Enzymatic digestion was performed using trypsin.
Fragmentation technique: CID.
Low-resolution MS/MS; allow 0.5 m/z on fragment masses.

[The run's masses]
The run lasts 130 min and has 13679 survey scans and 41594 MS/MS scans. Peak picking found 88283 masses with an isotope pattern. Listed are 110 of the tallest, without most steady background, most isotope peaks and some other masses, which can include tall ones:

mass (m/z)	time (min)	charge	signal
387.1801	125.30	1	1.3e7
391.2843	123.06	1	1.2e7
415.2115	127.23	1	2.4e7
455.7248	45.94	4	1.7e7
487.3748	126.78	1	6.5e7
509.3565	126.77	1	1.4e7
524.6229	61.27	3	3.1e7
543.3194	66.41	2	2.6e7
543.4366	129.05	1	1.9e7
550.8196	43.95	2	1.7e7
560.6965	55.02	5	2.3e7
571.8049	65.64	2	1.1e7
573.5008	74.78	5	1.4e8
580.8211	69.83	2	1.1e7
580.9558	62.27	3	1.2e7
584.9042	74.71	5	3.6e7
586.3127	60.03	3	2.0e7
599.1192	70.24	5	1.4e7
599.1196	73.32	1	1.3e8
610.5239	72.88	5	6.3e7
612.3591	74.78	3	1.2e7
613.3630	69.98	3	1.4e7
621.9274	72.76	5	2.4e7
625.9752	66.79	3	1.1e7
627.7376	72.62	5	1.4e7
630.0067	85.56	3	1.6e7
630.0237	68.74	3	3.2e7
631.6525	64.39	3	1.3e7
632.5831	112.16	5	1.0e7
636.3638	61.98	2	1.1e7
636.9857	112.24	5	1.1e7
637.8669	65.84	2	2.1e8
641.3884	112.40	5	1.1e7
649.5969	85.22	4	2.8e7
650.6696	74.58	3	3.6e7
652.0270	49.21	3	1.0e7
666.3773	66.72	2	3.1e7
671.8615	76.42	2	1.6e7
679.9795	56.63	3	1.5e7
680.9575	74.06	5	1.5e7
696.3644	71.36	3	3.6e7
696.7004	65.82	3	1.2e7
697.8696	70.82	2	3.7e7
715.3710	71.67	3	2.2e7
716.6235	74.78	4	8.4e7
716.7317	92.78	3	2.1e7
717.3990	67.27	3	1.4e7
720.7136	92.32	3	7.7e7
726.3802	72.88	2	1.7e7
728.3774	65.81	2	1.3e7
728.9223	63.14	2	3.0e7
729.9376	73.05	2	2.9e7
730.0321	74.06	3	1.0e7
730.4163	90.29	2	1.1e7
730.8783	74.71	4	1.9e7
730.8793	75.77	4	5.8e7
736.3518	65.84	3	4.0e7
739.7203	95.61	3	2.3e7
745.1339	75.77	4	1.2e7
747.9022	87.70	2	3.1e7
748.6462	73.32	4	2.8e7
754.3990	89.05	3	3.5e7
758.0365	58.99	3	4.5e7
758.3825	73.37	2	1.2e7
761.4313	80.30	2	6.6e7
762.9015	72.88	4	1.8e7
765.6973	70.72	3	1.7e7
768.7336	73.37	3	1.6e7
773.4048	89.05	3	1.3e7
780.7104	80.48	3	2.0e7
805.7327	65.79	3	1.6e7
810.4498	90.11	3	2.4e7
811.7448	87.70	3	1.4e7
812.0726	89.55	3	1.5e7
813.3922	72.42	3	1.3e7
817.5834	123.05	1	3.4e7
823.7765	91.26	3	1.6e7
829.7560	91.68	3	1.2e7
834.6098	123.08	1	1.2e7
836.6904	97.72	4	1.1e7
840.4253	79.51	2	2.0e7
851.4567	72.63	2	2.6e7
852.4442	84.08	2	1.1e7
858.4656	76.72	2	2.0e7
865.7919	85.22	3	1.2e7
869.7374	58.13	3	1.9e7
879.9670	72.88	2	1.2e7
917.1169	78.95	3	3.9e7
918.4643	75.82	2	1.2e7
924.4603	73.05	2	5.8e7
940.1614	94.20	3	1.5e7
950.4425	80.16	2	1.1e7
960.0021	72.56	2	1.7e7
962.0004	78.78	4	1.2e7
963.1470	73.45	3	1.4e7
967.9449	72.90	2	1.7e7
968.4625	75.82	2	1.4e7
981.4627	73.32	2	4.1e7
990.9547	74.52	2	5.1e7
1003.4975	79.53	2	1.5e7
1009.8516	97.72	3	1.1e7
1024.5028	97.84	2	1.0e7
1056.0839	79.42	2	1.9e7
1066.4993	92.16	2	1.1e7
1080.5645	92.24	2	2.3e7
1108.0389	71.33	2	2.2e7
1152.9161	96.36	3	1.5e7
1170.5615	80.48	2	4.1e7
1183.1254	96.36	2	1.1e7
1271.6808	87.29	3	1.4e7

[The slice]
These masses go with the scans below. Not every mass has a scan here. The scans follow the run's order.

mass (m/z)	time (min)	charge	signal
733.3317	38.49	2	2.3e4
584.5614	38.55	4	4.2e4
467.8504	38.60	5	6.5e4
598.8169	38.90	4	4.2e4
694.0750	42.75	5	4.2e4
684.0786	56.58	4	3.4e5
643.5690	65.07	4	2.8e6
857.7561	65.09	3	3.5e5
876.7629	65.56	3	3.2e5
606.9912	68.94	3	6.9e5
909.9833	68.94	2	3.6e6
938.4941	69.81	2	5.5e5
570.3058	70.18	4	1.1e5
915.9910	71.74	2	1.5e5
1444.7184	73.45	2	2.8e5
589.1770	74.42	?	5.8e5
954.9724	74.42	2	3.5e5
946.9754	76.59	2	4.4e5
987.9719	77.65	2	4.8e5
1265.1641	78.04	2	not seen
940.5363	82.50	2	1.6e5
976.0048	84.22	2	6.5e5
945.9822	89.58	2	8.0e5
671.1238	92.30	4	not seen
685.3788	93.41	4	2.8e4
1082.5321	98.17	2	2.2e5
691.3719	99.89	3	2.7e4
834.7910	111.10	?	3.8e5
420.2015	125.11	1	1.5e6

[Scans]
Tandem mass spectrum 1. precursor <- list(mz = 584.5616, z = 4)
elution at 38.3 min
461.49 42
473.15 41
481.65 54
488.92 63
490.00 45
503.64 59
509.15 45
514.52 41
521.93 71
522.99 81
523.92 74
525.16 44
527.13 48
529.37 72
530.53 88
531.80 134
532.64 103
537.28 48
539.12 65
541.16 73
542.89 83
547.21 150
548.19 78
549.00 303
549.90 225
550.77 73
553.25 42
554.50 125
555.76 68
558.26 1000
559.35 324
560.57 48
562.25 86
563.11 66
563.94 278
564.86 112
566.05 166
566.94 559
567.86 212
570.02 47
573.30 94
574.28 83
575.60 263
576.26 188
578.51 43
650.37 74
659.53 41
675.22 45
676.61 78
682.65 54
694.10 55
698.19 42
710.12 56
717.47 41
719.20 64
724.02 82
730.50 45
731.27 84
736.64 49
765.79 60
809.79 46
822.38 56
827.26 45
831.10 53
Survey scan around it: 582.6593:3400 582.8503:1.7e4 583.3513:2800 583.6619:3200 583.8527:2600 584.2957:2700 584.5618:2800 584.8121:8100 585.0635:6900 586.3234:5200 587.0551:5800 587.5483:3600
Fragment ions: y5+ 547.21; y10++ 562.25; b4+ 473.15; b9++ 542.89; b12++ 724.02
Proposed sequence: VRGC[+57.0215]PQEKEQSFTIKPVGFK, probability 0.90

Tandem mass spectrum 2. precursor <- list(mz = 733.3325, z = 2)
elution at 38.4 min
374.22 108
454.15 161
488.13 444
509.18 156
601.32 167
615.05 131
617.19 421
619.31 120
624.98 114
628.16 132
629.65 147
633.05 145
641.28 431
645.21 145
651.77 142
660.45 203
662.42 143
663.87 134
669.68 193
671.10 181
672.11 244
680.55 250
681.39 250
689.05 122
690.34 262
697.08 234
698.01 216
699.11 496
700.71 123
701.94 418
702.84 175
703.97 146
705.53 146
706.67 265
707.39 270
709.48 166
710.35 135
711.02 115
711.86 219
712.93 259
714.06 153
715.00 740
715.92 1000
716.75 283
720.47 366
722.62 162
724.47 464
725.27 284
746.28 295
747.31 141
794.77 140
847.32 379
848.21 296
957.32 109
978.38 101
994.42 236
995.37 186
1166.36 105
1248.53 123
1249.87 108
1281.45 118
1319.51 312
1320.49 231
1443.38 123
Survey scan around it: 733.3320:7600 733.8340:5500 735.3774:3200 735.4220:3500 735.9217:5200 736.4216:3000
Fragment ions: y3+ 374.22; y4+ 488.13; y5+ 617.19; y6+ 746.28; y7+ 847.32; y8+ 994.42; y10+ 1166.36; y11+ 1281.45; y11++ 641.28; b6+ 619.31; b9+ 978.38; b11+ 1248.53; b12+ 1319.51; b5-H2O+ 454.15; precursor-H2O++ 724.47; y6+ isotope 747.31; y8+ isotope 995.37; b12+ isotope 1320.49
Proposed sequence: ALDGDFTEENRAQ, probability 0.99

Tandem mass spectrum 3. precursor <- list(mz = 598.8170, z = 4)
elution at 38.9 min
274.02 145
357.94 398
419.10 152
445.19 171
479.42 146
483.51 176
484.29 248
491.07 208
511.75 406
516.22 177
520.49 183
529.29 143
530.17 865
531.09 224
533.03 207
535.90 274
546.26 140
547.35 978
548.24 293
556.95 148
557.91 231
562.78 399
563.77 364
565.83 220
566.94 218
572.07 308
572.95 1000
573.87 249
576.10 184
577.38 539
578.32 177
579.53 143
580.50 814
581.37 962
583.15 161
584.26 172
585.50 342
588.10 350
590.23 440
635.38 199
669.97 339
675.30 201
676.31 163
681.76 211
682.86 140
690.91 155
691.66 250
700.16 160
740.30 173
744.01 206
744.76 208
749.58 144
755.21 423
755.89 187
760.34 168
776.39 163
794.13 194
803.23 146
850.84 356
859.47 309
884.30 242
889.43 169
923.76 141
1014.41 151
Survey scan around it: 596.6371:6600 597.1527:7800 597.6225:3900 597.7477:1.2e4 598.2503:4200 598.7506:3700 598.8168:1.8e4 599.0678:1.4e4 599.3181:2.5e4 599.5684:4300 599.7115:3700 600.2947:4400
Fragment ions: y5+ 547.35; y6+ 675.30; y8+ 889.43; y10++ 562.78; y12++ 690.91; b4+ 530.17; b7+ 884.30; b10++ 635.38; b14++ 859.47; y5-H2O+ 529.29; b6+ or y13++ 755.21; b4+ isotope 531.09; y5+ isotope 548.24
Proposed sequence: [+57.0215]-VRGC[+57.0215]PQEKEQSFTIKPVGFK, probability 0.65

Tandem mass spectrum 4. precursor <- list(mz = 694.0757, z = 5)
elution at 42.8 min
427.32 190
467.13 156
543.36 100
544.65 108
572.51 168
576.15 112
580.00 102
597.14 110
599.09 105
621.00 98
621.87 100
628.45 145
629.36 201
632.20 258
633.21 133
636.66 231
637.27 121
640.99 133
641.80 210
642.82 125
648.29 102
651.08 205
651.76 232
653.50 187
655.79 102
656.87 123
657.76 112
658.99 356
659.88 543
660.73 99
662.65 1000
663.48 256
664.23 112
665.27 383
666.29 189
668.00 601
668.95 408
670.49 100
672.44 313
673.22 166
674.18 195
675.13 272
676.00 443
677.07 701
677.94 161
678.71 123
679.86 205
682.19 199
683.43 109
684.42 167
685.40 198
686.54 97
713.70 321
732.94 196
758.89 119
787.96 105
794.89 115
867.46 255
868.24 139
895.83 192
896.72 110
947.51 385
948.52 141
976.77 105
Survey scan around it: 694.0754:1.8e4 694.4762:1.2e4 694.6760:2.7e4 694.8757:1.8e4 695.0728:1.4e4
Fragment ions: -
Proposed sequence: no reliable match

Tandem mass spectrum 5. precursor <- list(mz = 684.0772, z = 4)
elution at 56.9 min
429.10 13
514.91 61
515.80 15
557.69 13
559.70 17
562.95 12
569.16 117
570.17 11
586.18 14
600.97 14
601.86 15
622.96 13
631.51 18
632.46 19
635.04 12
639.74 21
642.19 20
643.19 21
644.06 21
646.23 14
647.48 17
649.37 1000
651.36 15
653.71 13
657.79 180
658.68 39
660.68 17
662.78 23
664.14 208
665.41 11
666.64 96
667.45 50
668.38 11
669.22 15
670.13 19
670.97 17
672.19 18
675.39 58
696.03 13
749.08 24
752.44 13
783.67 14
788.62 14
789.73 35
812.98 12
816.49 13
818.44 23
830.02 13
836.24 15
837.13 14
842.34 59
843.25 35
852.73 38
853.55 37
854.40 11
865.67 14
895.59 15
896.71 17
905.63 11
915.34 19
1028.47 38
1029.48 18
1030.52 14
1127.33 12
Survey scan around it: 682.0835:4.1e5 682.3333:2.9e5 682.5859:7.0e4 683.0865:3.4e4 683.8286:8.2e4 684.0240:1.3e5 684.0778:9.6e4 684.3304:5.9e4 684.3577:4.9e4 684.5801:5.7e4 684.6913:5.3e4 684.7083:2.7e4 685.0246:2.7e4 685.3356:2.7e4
Fragment ions: y9+ 1028.47; y9++ 514.91; y16+++ 657.79; y22+++ 842.34; b15++ 852.73; b15+++ 569.16; y9+ isotope 1029.48
Proposed sequence: AHASPADLC[+57.0215]HYHSQEPDGLIC[+57.0215]LLK with an M+1 precursor, probability 0.85

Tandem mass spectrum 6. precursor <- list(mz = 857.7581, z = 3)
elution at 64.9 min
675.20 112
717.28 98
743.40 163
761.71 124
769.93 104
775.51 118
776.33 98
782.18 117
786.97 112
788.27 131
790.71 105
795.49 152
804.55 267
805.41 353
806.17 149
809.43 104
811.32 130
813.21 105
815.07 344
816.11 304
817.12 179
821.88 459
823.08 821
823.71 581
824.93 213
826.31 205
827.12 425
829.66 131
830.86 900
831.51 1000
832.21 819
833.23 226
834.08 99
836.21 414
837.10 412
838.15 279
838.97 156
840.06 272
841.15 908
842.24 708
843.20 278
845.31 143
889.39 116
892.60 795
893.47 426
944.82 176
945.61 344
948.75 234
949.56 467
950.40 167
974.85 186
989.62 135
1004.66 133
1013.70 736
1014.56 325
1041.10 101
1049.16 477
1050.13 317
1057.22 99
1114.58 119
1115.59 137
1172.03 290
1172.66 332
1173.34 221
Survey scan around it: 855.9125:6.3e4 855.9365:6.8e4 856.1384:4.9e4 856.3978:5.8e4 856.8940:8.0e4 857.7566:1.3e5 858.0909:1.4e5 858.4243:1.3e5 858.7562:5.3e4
Fragment ions: y15++ 892.60; y17++ 1013.70; y18++ 1049.16; y19++ 1114.58; y20++ 1172.03; b6+ 675.20; b7+ 788.27; b8+ 889.39; b15++ 832.21
Proposed sequence: VEDMAELTC[+57.0215]LNEASVLHNLKER, probability 0.90

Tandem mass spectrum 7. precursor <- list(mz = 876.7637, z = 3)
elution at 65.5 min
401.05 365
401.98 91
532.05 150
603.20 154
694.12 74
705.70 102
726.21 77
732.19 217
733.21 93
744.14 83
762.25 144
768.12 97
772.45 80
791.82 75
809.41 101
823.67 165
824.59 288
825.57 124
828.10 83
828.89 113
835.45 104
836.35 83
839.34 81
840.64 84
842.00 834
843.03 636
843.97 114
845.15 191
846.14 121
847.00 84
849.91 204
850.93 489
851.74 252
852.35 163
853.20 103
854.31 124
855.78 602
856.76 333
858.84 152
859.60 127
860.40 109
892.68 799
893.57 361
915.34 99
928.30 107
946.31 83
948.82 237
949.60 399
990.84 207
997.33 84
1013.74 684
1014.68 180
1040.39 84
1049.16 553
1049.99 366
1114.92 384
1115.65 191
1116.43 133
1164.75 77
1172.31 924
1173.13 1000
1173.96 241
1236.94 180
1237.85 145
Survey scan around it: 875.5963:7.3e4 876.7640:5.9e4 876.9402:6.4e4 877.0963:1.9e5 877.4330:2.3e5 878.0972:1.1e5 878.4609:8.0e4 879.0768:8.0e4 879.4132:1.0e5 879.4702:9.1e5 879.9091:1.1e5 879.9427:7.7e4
Fragment ions: y12++ 705.70; y13++ 762.25; y14++ 842.00; y15++ 892.68; y16++ 948.82; y17++ 1013.74; y18++ 1049.16; y19++ 1114.92; y20++ 1172.31; y21++ 1236.94; b3+ 401.05; b4+ 532.05; b5+ 603.20; b6+ 732.19; b7+ 845.15; b8+ 946.31; b8-H2O+ 928.30; b3+ isotope 401.98; b6+ isotope 733.21; b7+ isotope 846.14
Proposed sequence: [+57.0215]-VEDMAELTC[+57.0215]LNEASVLHNLKER, probability 0.40

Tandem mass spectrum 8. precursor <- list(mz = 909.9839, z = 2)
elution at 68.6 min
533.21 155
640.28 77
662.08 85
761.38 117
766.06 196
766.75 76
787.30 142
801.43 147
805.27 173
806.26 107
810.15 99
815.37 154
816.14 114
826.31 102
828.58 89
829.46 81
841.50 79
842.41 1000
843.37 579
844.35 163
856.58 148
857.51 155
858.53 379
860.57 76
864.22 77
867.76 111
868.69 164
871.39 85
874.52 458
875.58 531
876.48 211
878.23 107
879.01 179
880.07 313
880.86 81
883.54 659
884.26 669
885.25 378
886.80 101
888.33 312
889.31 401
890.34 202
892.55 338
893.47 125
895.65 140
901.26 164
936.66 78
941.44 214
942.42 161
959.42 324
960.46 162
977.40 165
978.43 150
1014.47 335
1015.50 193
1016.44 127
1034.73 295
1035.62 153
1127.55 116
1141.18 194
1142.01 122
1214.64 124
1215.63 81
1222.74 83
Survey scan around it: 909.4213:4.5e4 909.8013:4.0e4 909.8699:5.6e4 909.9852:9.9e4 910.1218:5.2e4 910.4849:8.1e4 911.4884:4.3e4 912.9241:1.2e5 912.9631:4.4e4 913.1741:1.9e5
Fragment ions: y5+ 533.21; y8+ 842.41; y10+ 1014.47; y11+ 1127.55; y12+ 1214.64; y15++ 810.15; b7+ 805.27; b9+ 977.40; b7-H2O+ 787.30; b8-H2O+ 888.33; b9-H2O+ 959.42; b7+ isotope 806.26; y8+ isotope 843.37; b9-H2O+ isotope 960.46; y10+ isotope 1015.50; y12+ isotope 1215.63
Proposed sequence: SIQEFSLTAPLVAESAR, probability 0.90

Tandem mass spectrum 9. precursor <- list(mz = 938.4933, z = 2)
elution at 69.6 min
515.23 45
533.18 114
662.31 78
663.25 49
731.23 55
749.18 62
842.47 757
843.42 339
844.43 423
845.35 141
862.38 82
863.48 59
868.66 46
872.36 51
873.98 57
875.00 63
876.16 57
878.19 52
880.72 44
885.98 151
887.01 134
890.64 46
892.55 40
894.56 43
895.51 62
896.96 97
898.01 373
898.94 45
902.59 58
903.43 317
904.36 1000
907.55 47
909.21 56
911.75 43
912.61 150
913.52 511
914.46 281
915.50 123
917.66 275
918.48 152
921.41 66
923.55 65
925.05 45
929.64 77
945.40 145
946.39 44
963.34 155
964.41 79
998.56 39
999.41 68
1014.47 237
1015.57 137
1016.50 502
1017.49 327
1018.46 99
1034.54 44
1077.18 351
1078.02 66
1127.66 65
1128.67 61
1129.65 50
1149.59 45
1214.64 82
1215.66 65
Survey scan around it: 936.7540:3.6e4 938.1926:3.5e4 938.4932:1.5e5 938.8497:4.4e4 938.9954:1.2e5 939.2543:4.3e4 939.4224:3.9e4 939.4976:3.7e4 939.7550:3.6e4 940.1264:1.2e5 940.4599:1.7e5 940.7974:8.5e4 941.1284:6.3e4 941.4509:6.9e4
Fragment ions: y5+ 533.18; y8+ 842.47; y9+ 913.52; y10+ 1014.47; y11+ 1127.66; y12+ 1214.64; b5+ 662.31; b6+ 749.18; b7+ 862.38; b8+ 963.34; b9+ 1034.54; y9-H2O+ 895.51; b6-H2O+ 731.23; b7-H2O+ 844.43; b8-H2O+ 945.40; b9-H2O+ 1016.50; y8+ isotope 843.42; b7+ isotope 863.48; y9+ isotope 914.46; b8+ isotope 964.41; y10+ isotope 1015.57; b9-H2O+ isotope 1017.49; y12+ isotope 1215.66
Proposed sequence: [+57.0215]-SIQEFSLTAPLVAESAR, probability 0.30

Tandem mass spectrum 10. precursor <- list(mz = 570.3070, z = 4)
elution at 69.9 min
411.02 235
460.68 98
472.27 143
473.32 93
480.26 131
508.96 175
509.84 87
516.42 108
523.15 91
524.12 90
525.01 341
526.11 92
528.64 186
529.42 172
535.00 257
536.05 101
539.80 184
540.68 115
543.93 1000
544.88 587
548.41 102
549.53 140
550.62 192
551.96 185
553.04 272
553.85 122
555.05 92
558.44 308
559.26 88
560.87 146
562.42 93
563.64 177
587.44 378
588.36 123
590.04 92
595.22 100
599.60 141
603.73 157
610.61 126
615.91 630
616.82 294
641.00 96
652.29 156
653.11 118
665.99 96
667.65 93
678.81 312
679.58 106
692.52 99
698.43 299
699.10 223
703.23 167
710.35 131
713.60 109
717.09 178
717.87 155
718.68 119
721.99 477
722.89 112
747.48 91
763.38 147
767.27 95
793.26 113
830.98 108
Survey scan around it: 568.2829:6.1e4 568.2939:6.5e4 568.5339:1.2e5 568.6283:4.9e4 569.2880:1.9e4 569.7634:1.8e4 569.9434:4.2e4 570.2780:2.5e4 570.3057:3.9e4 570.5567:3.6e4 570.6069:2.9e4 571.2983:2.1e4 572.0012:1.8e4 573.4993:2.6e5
Fragment ions: -
Proposed sequence: unidentified

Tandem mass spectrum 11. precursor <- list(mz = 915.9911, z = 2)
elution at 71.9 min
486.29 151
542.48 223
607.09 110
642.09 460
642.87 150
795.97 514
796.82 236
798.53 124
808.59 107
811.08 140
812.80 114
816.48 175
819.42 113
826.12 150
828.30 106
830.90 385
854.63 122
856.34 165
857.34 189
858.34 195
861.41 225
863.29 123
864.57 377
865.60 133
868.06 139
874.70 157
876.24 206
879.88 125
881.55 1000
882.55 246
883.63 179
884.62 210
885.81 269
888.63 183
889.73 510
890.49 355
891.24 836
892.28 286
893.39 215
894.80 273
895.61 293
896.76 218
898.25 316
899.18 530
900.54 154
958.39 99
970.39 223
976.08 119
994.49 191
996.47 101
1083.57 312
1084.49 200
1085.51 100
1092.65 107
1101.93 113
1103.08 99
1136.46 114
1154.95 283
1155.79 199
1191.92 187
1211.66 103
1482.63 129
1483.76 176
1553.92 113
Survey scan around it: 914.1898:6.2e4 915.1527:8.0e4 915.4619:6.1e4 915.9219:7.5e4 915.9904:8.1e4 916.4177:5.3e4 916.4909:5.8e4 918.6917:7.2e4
Fragment ions: -
Proposed sequence: no peptide assigned

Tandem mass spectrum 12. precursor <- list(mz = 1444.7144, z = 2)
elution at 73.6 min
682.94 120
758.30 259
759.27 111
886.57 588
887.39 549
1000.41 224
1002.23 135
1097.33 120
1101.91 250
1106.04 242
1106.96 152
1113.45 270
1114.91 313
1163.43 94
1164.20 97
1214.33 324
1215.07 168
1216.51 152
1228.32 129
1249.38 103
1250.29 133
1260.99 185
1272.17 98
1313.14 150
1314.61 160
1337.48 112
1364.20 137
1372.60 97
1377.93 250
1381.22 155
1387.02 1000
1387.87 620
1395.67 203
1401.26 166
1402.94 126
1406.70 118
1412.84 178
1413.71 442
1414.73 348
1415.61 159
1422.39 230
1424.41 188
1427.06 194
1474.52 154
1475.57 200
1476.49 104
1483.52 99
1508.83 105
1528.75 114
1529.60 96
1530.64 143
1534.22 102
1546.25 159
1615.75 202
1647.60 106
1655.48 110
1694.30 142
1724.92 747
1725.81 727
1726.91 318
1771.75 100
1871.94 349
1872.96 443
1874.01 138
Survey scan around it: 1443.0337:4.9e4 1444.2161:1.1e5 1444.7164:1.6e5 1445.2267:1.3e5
Fragment ions: y7+ 758.30; y9+ 1000.41; y10+ 1113.45; y14+ 1528.75; y16+ 1724.92; y17+ 1871.94; y22++ 1214.33; y25++ 1387.02; b10+ 1163.43; y7+ isotope 759.27; y14+ isotope 1529.60; y16+ isotope 1725.81; y17+ isotope 1872.96
Proposed sequence: DNC[+57.0215]APESIEFPVSEAQILEARPLSSK with an M+1 precursor, probability 0.90

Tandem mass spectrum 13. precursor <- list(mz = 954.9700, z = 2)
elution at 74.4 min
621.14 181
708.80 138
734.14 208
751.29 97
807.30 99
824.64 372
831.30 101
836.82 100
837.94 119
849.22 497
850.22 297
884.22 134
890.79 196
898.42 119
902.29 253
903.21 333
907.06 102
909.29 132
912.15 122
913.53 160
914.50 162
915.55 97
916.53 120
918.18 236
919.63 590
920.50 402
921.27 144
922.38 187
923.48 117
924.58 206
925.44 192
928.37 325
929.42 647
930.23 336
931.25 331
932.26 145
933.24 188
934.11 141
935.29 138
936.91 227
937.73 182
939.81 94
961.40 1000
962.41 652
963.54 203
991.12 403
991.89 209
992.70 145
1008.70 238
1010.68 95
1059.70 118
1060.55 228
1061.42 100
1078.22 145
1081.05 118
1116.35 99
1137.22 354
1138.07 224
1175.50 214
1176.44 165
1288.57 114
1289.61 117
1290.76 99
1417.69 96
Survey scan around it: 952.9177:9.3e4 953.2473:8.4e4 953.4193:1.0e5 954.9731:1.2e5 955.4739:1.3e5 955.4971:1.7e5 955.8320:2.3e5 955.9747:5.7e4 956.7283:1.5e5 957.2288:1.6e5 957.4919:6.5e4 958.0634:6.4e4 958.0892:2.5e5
Fragment ions: y6+ 751.29; y8+ 961.40; y9+ 1060.55; y10+ 1175.50; y11+ 1288.57; y12+ 1417.69; b5+ 621.14; b6+ 734.14; b7+ 849.22; b7-H2O+ 831.30; b7+ isotope 850.22; y8+ isotope 962.41; y9+ isotope 1061.42; y10+ isotope 1176.44; y11+ isotope 1289.61
Proposed sequence: [+57.0215]-M[+15.9949]ESAELDVPIQSIFTR, probability 0.25; alternatively M[+15.9949]E[+57.0215]SAELDVPIQSIFTR, probability 0.05
Same sequence; the site is what is uncertain.

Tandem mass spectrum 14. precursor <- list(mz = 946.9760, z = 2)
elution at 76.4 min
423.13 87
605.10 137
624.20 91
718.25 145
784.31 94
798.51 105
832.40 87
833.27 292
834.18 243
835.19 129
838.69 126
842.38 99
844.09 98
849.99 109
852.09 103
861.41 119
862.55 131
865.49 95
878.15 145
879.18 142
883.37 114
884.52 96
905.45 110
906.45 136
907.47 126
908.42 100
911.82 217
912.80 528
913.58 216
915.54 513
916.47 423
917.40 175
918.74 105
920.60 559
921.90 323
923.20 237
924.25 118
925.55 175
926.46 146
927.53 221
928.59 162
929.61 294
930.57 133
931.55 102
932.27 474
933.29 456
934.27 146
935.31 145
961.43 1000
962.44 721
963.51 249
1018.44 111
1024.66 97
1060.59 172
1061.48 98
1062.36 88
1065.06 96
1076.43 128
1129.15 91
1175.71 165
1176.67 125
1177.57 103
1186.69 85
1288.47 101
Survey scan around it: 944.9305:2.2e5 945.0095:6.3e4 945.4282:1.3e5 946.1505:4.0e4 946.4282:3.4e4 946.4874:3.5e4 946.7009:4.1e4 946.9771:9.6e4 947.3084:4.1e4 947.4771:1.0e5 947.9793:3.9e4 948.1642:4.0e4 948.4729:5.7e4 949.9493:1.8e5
Fragment ions: y3+ 423.13; y8+ 961.43; y9+ 1060.59; y10+ 1175.71; y11+ 1288.47; b5+ 605.10; b6+ 718.25; b7+ 833.27; b8+ 932.27; y8+ isotope 962.44; y9+ isotope 1061.48; y10+ isotope 1176.67
Proposed sequence: [+57.0215]-MESAELDVPIQSIFTR, probability 0.30

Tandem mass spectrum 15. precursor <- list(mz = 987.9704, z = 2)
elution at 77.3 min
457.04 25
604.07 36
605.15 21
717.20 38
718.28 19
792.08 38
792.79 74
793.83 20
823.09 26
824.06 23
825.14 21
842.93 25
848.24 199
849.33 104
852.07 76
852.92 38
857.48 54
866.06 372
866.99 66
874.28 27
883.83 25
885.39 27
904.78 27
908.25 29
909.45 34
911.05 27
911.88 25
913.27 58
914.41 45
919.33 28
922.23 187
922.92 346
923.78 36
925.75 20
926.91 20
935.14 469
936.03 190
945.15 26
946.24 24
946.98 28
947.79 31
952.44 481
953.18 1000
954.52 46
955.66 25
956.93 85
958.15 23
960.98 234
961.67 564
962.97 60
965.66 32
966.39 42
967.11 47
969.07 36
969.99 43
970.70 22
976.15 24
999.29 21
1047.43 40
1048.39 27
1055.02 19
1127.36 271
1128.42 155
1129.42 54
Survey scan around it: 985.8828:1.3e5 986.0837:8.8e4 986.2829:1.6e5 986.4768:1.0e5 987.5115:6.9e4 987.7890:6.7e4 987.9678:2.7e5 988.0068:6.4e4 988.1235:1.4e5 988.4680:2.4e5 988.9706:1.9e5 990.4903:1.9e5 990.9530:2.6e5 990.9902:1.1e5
Fragment ions: -
Proposed sequence: none found

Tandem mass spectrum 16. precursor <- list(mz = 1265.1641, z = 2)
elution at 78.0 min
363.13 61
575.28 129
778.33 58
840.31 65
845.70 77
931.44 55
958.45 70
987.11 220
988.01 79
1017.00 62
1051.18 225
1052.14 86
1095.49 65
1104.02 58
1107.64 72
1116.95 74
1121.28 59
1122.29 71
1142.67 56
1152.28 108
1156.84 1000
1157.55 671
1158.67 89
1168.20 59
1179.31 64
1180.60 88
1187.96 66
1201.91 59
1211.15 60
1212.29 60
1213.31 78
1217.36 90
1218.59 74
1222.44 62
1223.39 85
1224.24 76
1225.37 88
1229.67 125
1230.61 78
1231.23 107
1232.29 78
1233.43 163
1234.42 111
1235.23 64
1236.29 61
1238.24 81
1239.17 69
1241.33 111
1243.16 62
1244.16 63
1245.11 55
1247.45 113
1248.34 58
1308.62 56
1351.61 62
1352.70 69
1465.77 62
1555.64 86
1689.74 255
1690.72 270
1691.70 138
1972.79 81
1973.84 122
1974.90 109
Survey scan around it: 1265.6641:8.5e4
Fragment ions: y3+ 363.13; y5+ 575.28; y8+ 931.44; y10+ 1223.39; y11+ 1351.61; y15+ 1689.74; y17++ 958.45; y18+ 1972.79; y18++ 987.11; y19++ 1051.18; y20++ 1107.64; b8+ 840.31; y10+ isotope 1224.24; y15+ isotope 1690.72; y18+ isotope 1973.84
Proposed sequence: ITTIQGPEPGALQEYEQVLVSTR, probability 0.90

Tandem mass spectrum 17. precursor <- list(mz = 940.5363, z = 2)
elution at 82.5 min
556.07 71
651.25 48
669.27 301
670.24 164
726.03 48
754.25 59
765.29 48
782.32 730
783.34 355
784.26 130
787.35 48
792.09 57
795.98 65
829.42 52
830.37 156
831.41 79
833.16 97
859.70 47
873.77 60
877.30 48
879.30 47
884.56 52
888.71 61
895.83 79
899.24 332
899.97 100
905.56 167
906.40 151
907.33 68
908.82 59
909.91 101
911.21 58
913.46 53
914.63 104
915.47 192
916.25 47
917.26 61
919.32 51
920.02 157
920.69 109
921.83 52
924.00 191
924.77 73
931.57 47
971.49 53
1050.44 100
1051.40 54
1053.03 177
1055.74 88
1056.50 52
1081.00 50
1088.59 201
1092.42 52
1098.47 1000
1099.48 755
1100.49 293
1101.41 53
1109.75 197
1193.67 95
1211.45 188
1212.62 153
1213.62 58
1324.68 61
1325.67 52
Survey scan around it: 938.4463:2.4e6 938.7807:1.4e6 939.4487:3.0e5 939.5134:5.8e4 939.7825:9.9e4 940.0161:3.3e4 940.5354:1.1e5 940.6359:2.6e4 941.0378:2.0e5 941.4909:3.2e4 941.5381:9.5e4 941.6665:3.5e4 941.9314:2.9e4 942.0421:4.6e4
Fragment ions: y8+ 830.37; y11+ 1098.47; y12+ 1211.45; y13+ 1324.68; b5+ 556.07; b6+ 669.27; b7+ 782.32; b8+ 879.30; b10+ 1050.44; b6-H2O+ 651.25; b6+ isotope 670.24; b7+ isotope 783.34; y8+ isotope 831.41; b10+ isotope 1051.40; y11+ isotope 1099.48; y12+ isotope 1212.62; y13+ isotope 1325.67
Proposed sequence: AEELLLLPGNPGGAFLIR, probability 0.90

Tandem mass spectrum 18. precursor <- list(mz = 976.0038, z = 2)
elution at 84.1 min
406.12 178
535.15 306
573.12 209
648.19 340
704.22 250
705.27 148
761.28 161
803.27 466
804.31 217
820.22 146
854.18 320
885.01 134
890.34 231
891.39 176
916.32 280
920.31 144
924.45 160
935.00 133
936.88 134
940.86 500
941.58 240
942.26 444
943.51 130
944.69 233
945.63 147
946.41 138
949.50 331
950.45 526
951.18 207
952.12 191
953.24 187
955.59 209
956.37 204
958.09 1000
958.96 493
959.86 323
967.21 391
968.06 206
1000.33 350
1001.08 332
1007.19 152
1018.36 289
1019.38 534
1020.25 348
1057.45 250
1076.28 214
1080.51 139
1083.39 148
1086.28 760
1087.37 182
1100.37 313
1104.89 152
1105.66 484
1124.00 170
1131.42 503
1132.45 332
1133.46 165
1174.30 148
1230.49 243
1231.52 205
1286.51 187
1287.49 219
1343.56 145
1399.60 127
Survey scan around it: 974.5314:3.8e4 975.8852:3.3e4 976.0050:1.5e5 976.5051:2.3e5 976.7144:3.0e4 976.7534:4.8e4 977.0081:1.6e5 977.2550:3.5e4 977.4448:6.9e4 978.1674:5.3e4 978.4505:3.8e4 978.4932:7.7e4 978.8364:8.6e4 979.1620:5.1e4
Fragment ions: y4+ 406.12; y5+ 535.15; y6+ 648.19; y7+ 761.28; y8+ 890.34; y9+ 1018.36; y10+ 1131.42; y11+ 1230.49; y12+ 1343.56; b7+ 820.22; b6-NH3+ 704.22; b7-NH3+ 803.27; b8-NH3+ 916.32; b11-NH3+ 1286.51; b12-NH3+ 1399.60; precursor-H2O++ 967.21; b6-NH3+ isotope 705.27; b7-NH3+ isotope 804.31; y10+ isotope 1132.45; y11+ isotope 1231.52
Proposed sequence: [+57.0215]-QSTSFLVLQEILESDGK, probability 0.65

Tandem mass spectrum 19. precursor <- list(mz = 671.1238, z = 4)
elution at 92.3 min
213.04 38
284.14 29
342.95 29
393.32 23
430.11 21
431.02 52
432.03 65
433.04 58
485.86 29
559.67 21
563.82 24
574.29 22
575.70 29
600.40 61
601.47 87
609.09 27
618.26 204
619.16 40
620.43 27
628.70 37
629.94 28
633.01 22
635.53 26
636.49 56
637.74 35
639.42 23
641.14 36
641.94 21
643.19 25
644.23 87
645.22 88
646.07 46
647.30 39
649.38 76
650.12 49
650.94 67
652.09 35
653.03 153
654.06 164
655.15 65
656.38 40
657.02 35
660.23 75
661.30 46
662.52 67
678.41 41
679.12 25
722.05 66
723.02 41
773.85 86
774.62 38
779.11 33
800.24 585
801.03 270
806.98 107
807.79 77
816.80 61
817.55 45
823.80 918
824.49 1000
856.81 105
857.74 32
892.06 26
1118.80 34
Fragment ions: y13++ 678.41; y14++ 722.05; y16++ 806.98; y18++ 892.06; y23+++ 800.24; y24+++ 823.80; b2+ 213.04; b3+ 284.14; y17++ or y25+++ 856.81
Proposed sequence: IVAPELYIAVGISGAIQHLAGMKDSK, probability 0.90

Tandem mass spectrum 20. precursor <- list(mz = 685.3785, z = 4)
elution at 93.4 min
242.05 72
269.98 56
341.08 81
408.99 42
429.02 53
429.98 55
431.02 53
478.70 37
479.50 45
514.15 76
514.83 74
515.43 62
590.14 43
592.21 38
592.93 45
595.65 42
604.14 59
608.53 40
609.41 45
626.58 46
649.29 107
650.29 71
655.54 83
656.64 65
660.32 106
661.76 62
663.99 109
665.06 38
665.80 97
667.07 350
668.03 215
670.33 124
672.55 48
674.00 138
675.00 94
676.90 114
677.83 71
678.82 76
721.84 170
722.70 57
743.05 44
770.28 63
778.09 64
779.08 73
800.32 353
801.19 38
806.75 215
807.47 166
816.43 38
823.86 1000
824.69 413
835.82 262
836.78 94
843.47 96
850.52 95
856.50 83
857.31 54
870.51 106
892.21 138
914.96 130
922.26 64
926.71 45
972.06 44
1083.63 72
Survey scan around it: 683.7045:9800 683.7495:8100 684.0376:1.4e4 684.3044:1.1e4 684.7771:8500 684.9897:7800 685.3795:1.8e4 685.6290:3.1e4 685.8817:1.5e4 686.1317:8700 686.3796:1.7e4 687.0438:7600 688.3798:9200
Compared with scan 19, this peptide measures about 57.02 Da heavier. The peaks in common include that scan's y14++, y16++, y18++, y23+++ and y24+++. Moved by the same mass: that scan's b3+ to 341.08.
Fragment ions: y14++ 721.84; y16++ 806.75; y17++ 856.50; y18++ 892.21; y23+++ 800.32; y24+++ 823.86; b3+ 341.08; b7+ 843.47; b24+++ 835.82
Proposed sequence: [+57.0215]-IVAPELYIAVGISGAIQHLAGMKDSK, probability 0.60

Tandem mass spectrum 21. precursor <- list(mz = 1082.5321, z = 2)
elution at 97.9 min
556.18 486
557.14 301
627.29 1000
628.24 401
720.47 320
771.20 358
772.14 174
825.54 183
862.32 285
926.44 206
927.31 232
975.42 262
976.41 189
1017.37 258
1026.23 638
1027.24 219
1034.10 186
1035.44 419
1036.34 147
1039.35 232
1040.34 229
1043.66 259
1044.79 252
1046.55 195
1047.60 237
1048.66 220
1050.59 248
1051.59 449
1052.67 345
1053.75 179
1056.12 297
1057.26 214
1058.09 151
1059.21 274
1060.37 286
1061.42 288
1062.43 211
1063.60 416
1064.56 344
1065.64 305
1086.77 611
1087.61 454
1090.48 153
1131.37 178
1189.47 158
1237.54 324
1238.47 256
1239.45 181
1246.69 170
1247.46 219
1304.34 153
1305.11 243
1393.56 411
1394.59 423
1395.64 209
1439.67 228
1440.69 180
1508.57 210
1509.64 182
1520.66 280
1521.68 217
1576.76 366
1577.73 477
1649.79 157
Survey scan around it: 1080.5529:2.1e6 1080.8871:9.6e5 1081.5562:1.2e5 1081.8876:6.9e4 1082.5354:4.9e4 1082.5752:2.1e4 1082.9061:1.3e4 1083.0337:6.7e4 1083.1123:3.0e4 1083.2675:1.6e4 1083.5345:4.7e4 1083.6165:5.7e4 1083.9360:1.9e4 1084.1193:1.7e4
Fragment ions: y8+ 862.32; y9+ 975.42; y10+ 1090.48; y11+ 1237.54; y13+ 1393.56; y14+ 1508.57; y20++ 1026.23; b8+ 771.20; b10+ 927.31; b12+ 1189.47; b8+ isotope 772.14; y9+ isotope 976.41; y11+ isotope 1238.47; y13+ isotope 1394.59; y14+ isotope 1509.64
Proposed sequence: IPESGGDN[+0.9840]GVFDIFELIGGAR, probability 0.60

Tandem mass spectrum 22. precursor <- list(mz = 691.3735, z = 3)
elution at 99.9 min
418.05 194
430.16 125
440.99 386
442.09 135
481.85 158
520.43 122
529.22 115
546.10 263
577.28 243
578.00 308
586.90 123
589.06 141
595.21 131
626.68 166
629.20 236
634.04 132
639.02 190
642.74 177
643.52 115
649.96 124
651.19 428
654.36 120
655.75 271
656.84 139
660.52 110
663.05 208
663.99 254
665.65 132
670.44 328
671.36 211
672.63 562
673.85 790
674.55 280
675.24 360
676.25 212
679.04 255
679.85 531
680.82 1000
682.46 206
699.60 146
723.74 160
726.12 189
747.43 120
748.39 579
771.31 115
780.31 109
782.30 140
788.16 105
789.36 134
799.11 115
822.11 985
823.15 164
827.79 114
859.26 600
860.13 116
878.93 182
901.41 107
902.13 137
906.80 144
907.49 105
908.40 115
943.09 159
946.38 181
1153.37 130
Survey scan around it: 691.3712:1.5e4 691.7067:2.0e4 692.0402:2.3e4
Fragment ions: y3+ 418.05; y4+ 546.10; y5+ 675.24; y6+ 788.16; y7+ 901.41; y13++ 748.39; y14++ 822.11; b4+ 430.16; b7+ 747.43; b12++ 642.74; b13++ 699.60; b15++ 827.79; y6-NH3+ 771.31; b5+ or b11-H2O++ 577.28
Proposed sequence: [+57.0215]-DSGLFGIPLTILLEQDQR, probability 0.70

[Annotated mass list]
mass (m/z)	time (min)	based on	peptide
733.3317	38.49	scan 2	ALDGDFTEENRAQ
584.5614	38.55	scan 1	VRGC[+57.0215]PQEKEQSFTIKPVGFK
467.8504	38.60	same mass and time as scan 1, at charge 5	VRGC[+57.0215]PQEKEQSFTIKPVGFK
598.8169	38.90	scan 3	[+57.0215]-VRGC[+57.0215]PQEKEQSFTIKPVGFK (uncertain)
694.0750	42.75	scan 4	unknown
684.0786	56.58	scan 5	AHASPADLC[+57.0215]HYHSQEPDGLIC[+57.0215]LLK with an M+1 precursor
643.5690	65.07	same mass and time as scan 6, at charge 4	VEDMAELTC[+57.0215]LNEASVLHNLKER
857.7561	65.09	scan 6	VEDMAELTC[+57.0215]LNEASVLHNLKER
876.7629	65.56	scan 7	[+57.0215]-VEDMAELTC[+57.0215]LNEASVLHNLKER (only a guess)
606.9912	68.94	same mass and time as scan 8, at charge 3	SIQEFSLTAPLVAESAR
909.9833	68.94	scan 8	SIQEFSLTAPLVAESAR
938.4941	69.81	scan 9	[+57.0215]-SIQEFSLTAPLVAESAR (only a guess)
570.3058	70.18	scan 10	unknown
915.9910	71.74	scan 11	unknown
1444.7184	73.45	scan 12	DNC[+57.0215]APESIEFPVSEAQILEARPLSSK with an M+1 precursor
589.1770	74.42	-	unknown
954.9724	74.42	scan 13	[+57.0215]-M[+15.9949]ESAELDVPIQSIFTR (only a guess)
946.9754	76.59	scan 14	[+57.0215]-MESAELDVPIQSIFTR (only a guess)
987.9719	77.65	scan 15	unknown
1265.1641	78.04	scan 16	ITTIQGPEPGALQEYEQVLVSTR
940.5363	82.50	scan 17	AEELLLLPGNPGGAFLIR
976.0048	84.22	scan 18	[+57.0215]-QSTSFLVLQEILESDGK (uncertain)
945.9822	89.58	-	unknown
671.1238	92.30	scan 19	IVAPELYIAVGISGAIQHLAGMKDSK
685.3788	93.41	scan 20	[+57.0215]-IVAPELYIAVGISGAIQHLAGMKDSK (uncertain)
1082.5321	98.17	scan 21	IPESGGDN[+0.9840]GVFDIFELIGGAR (uncertain)
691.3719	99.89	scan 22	[+57.0215]-DSGLFGIPLTILLEQDQR (uncertain)
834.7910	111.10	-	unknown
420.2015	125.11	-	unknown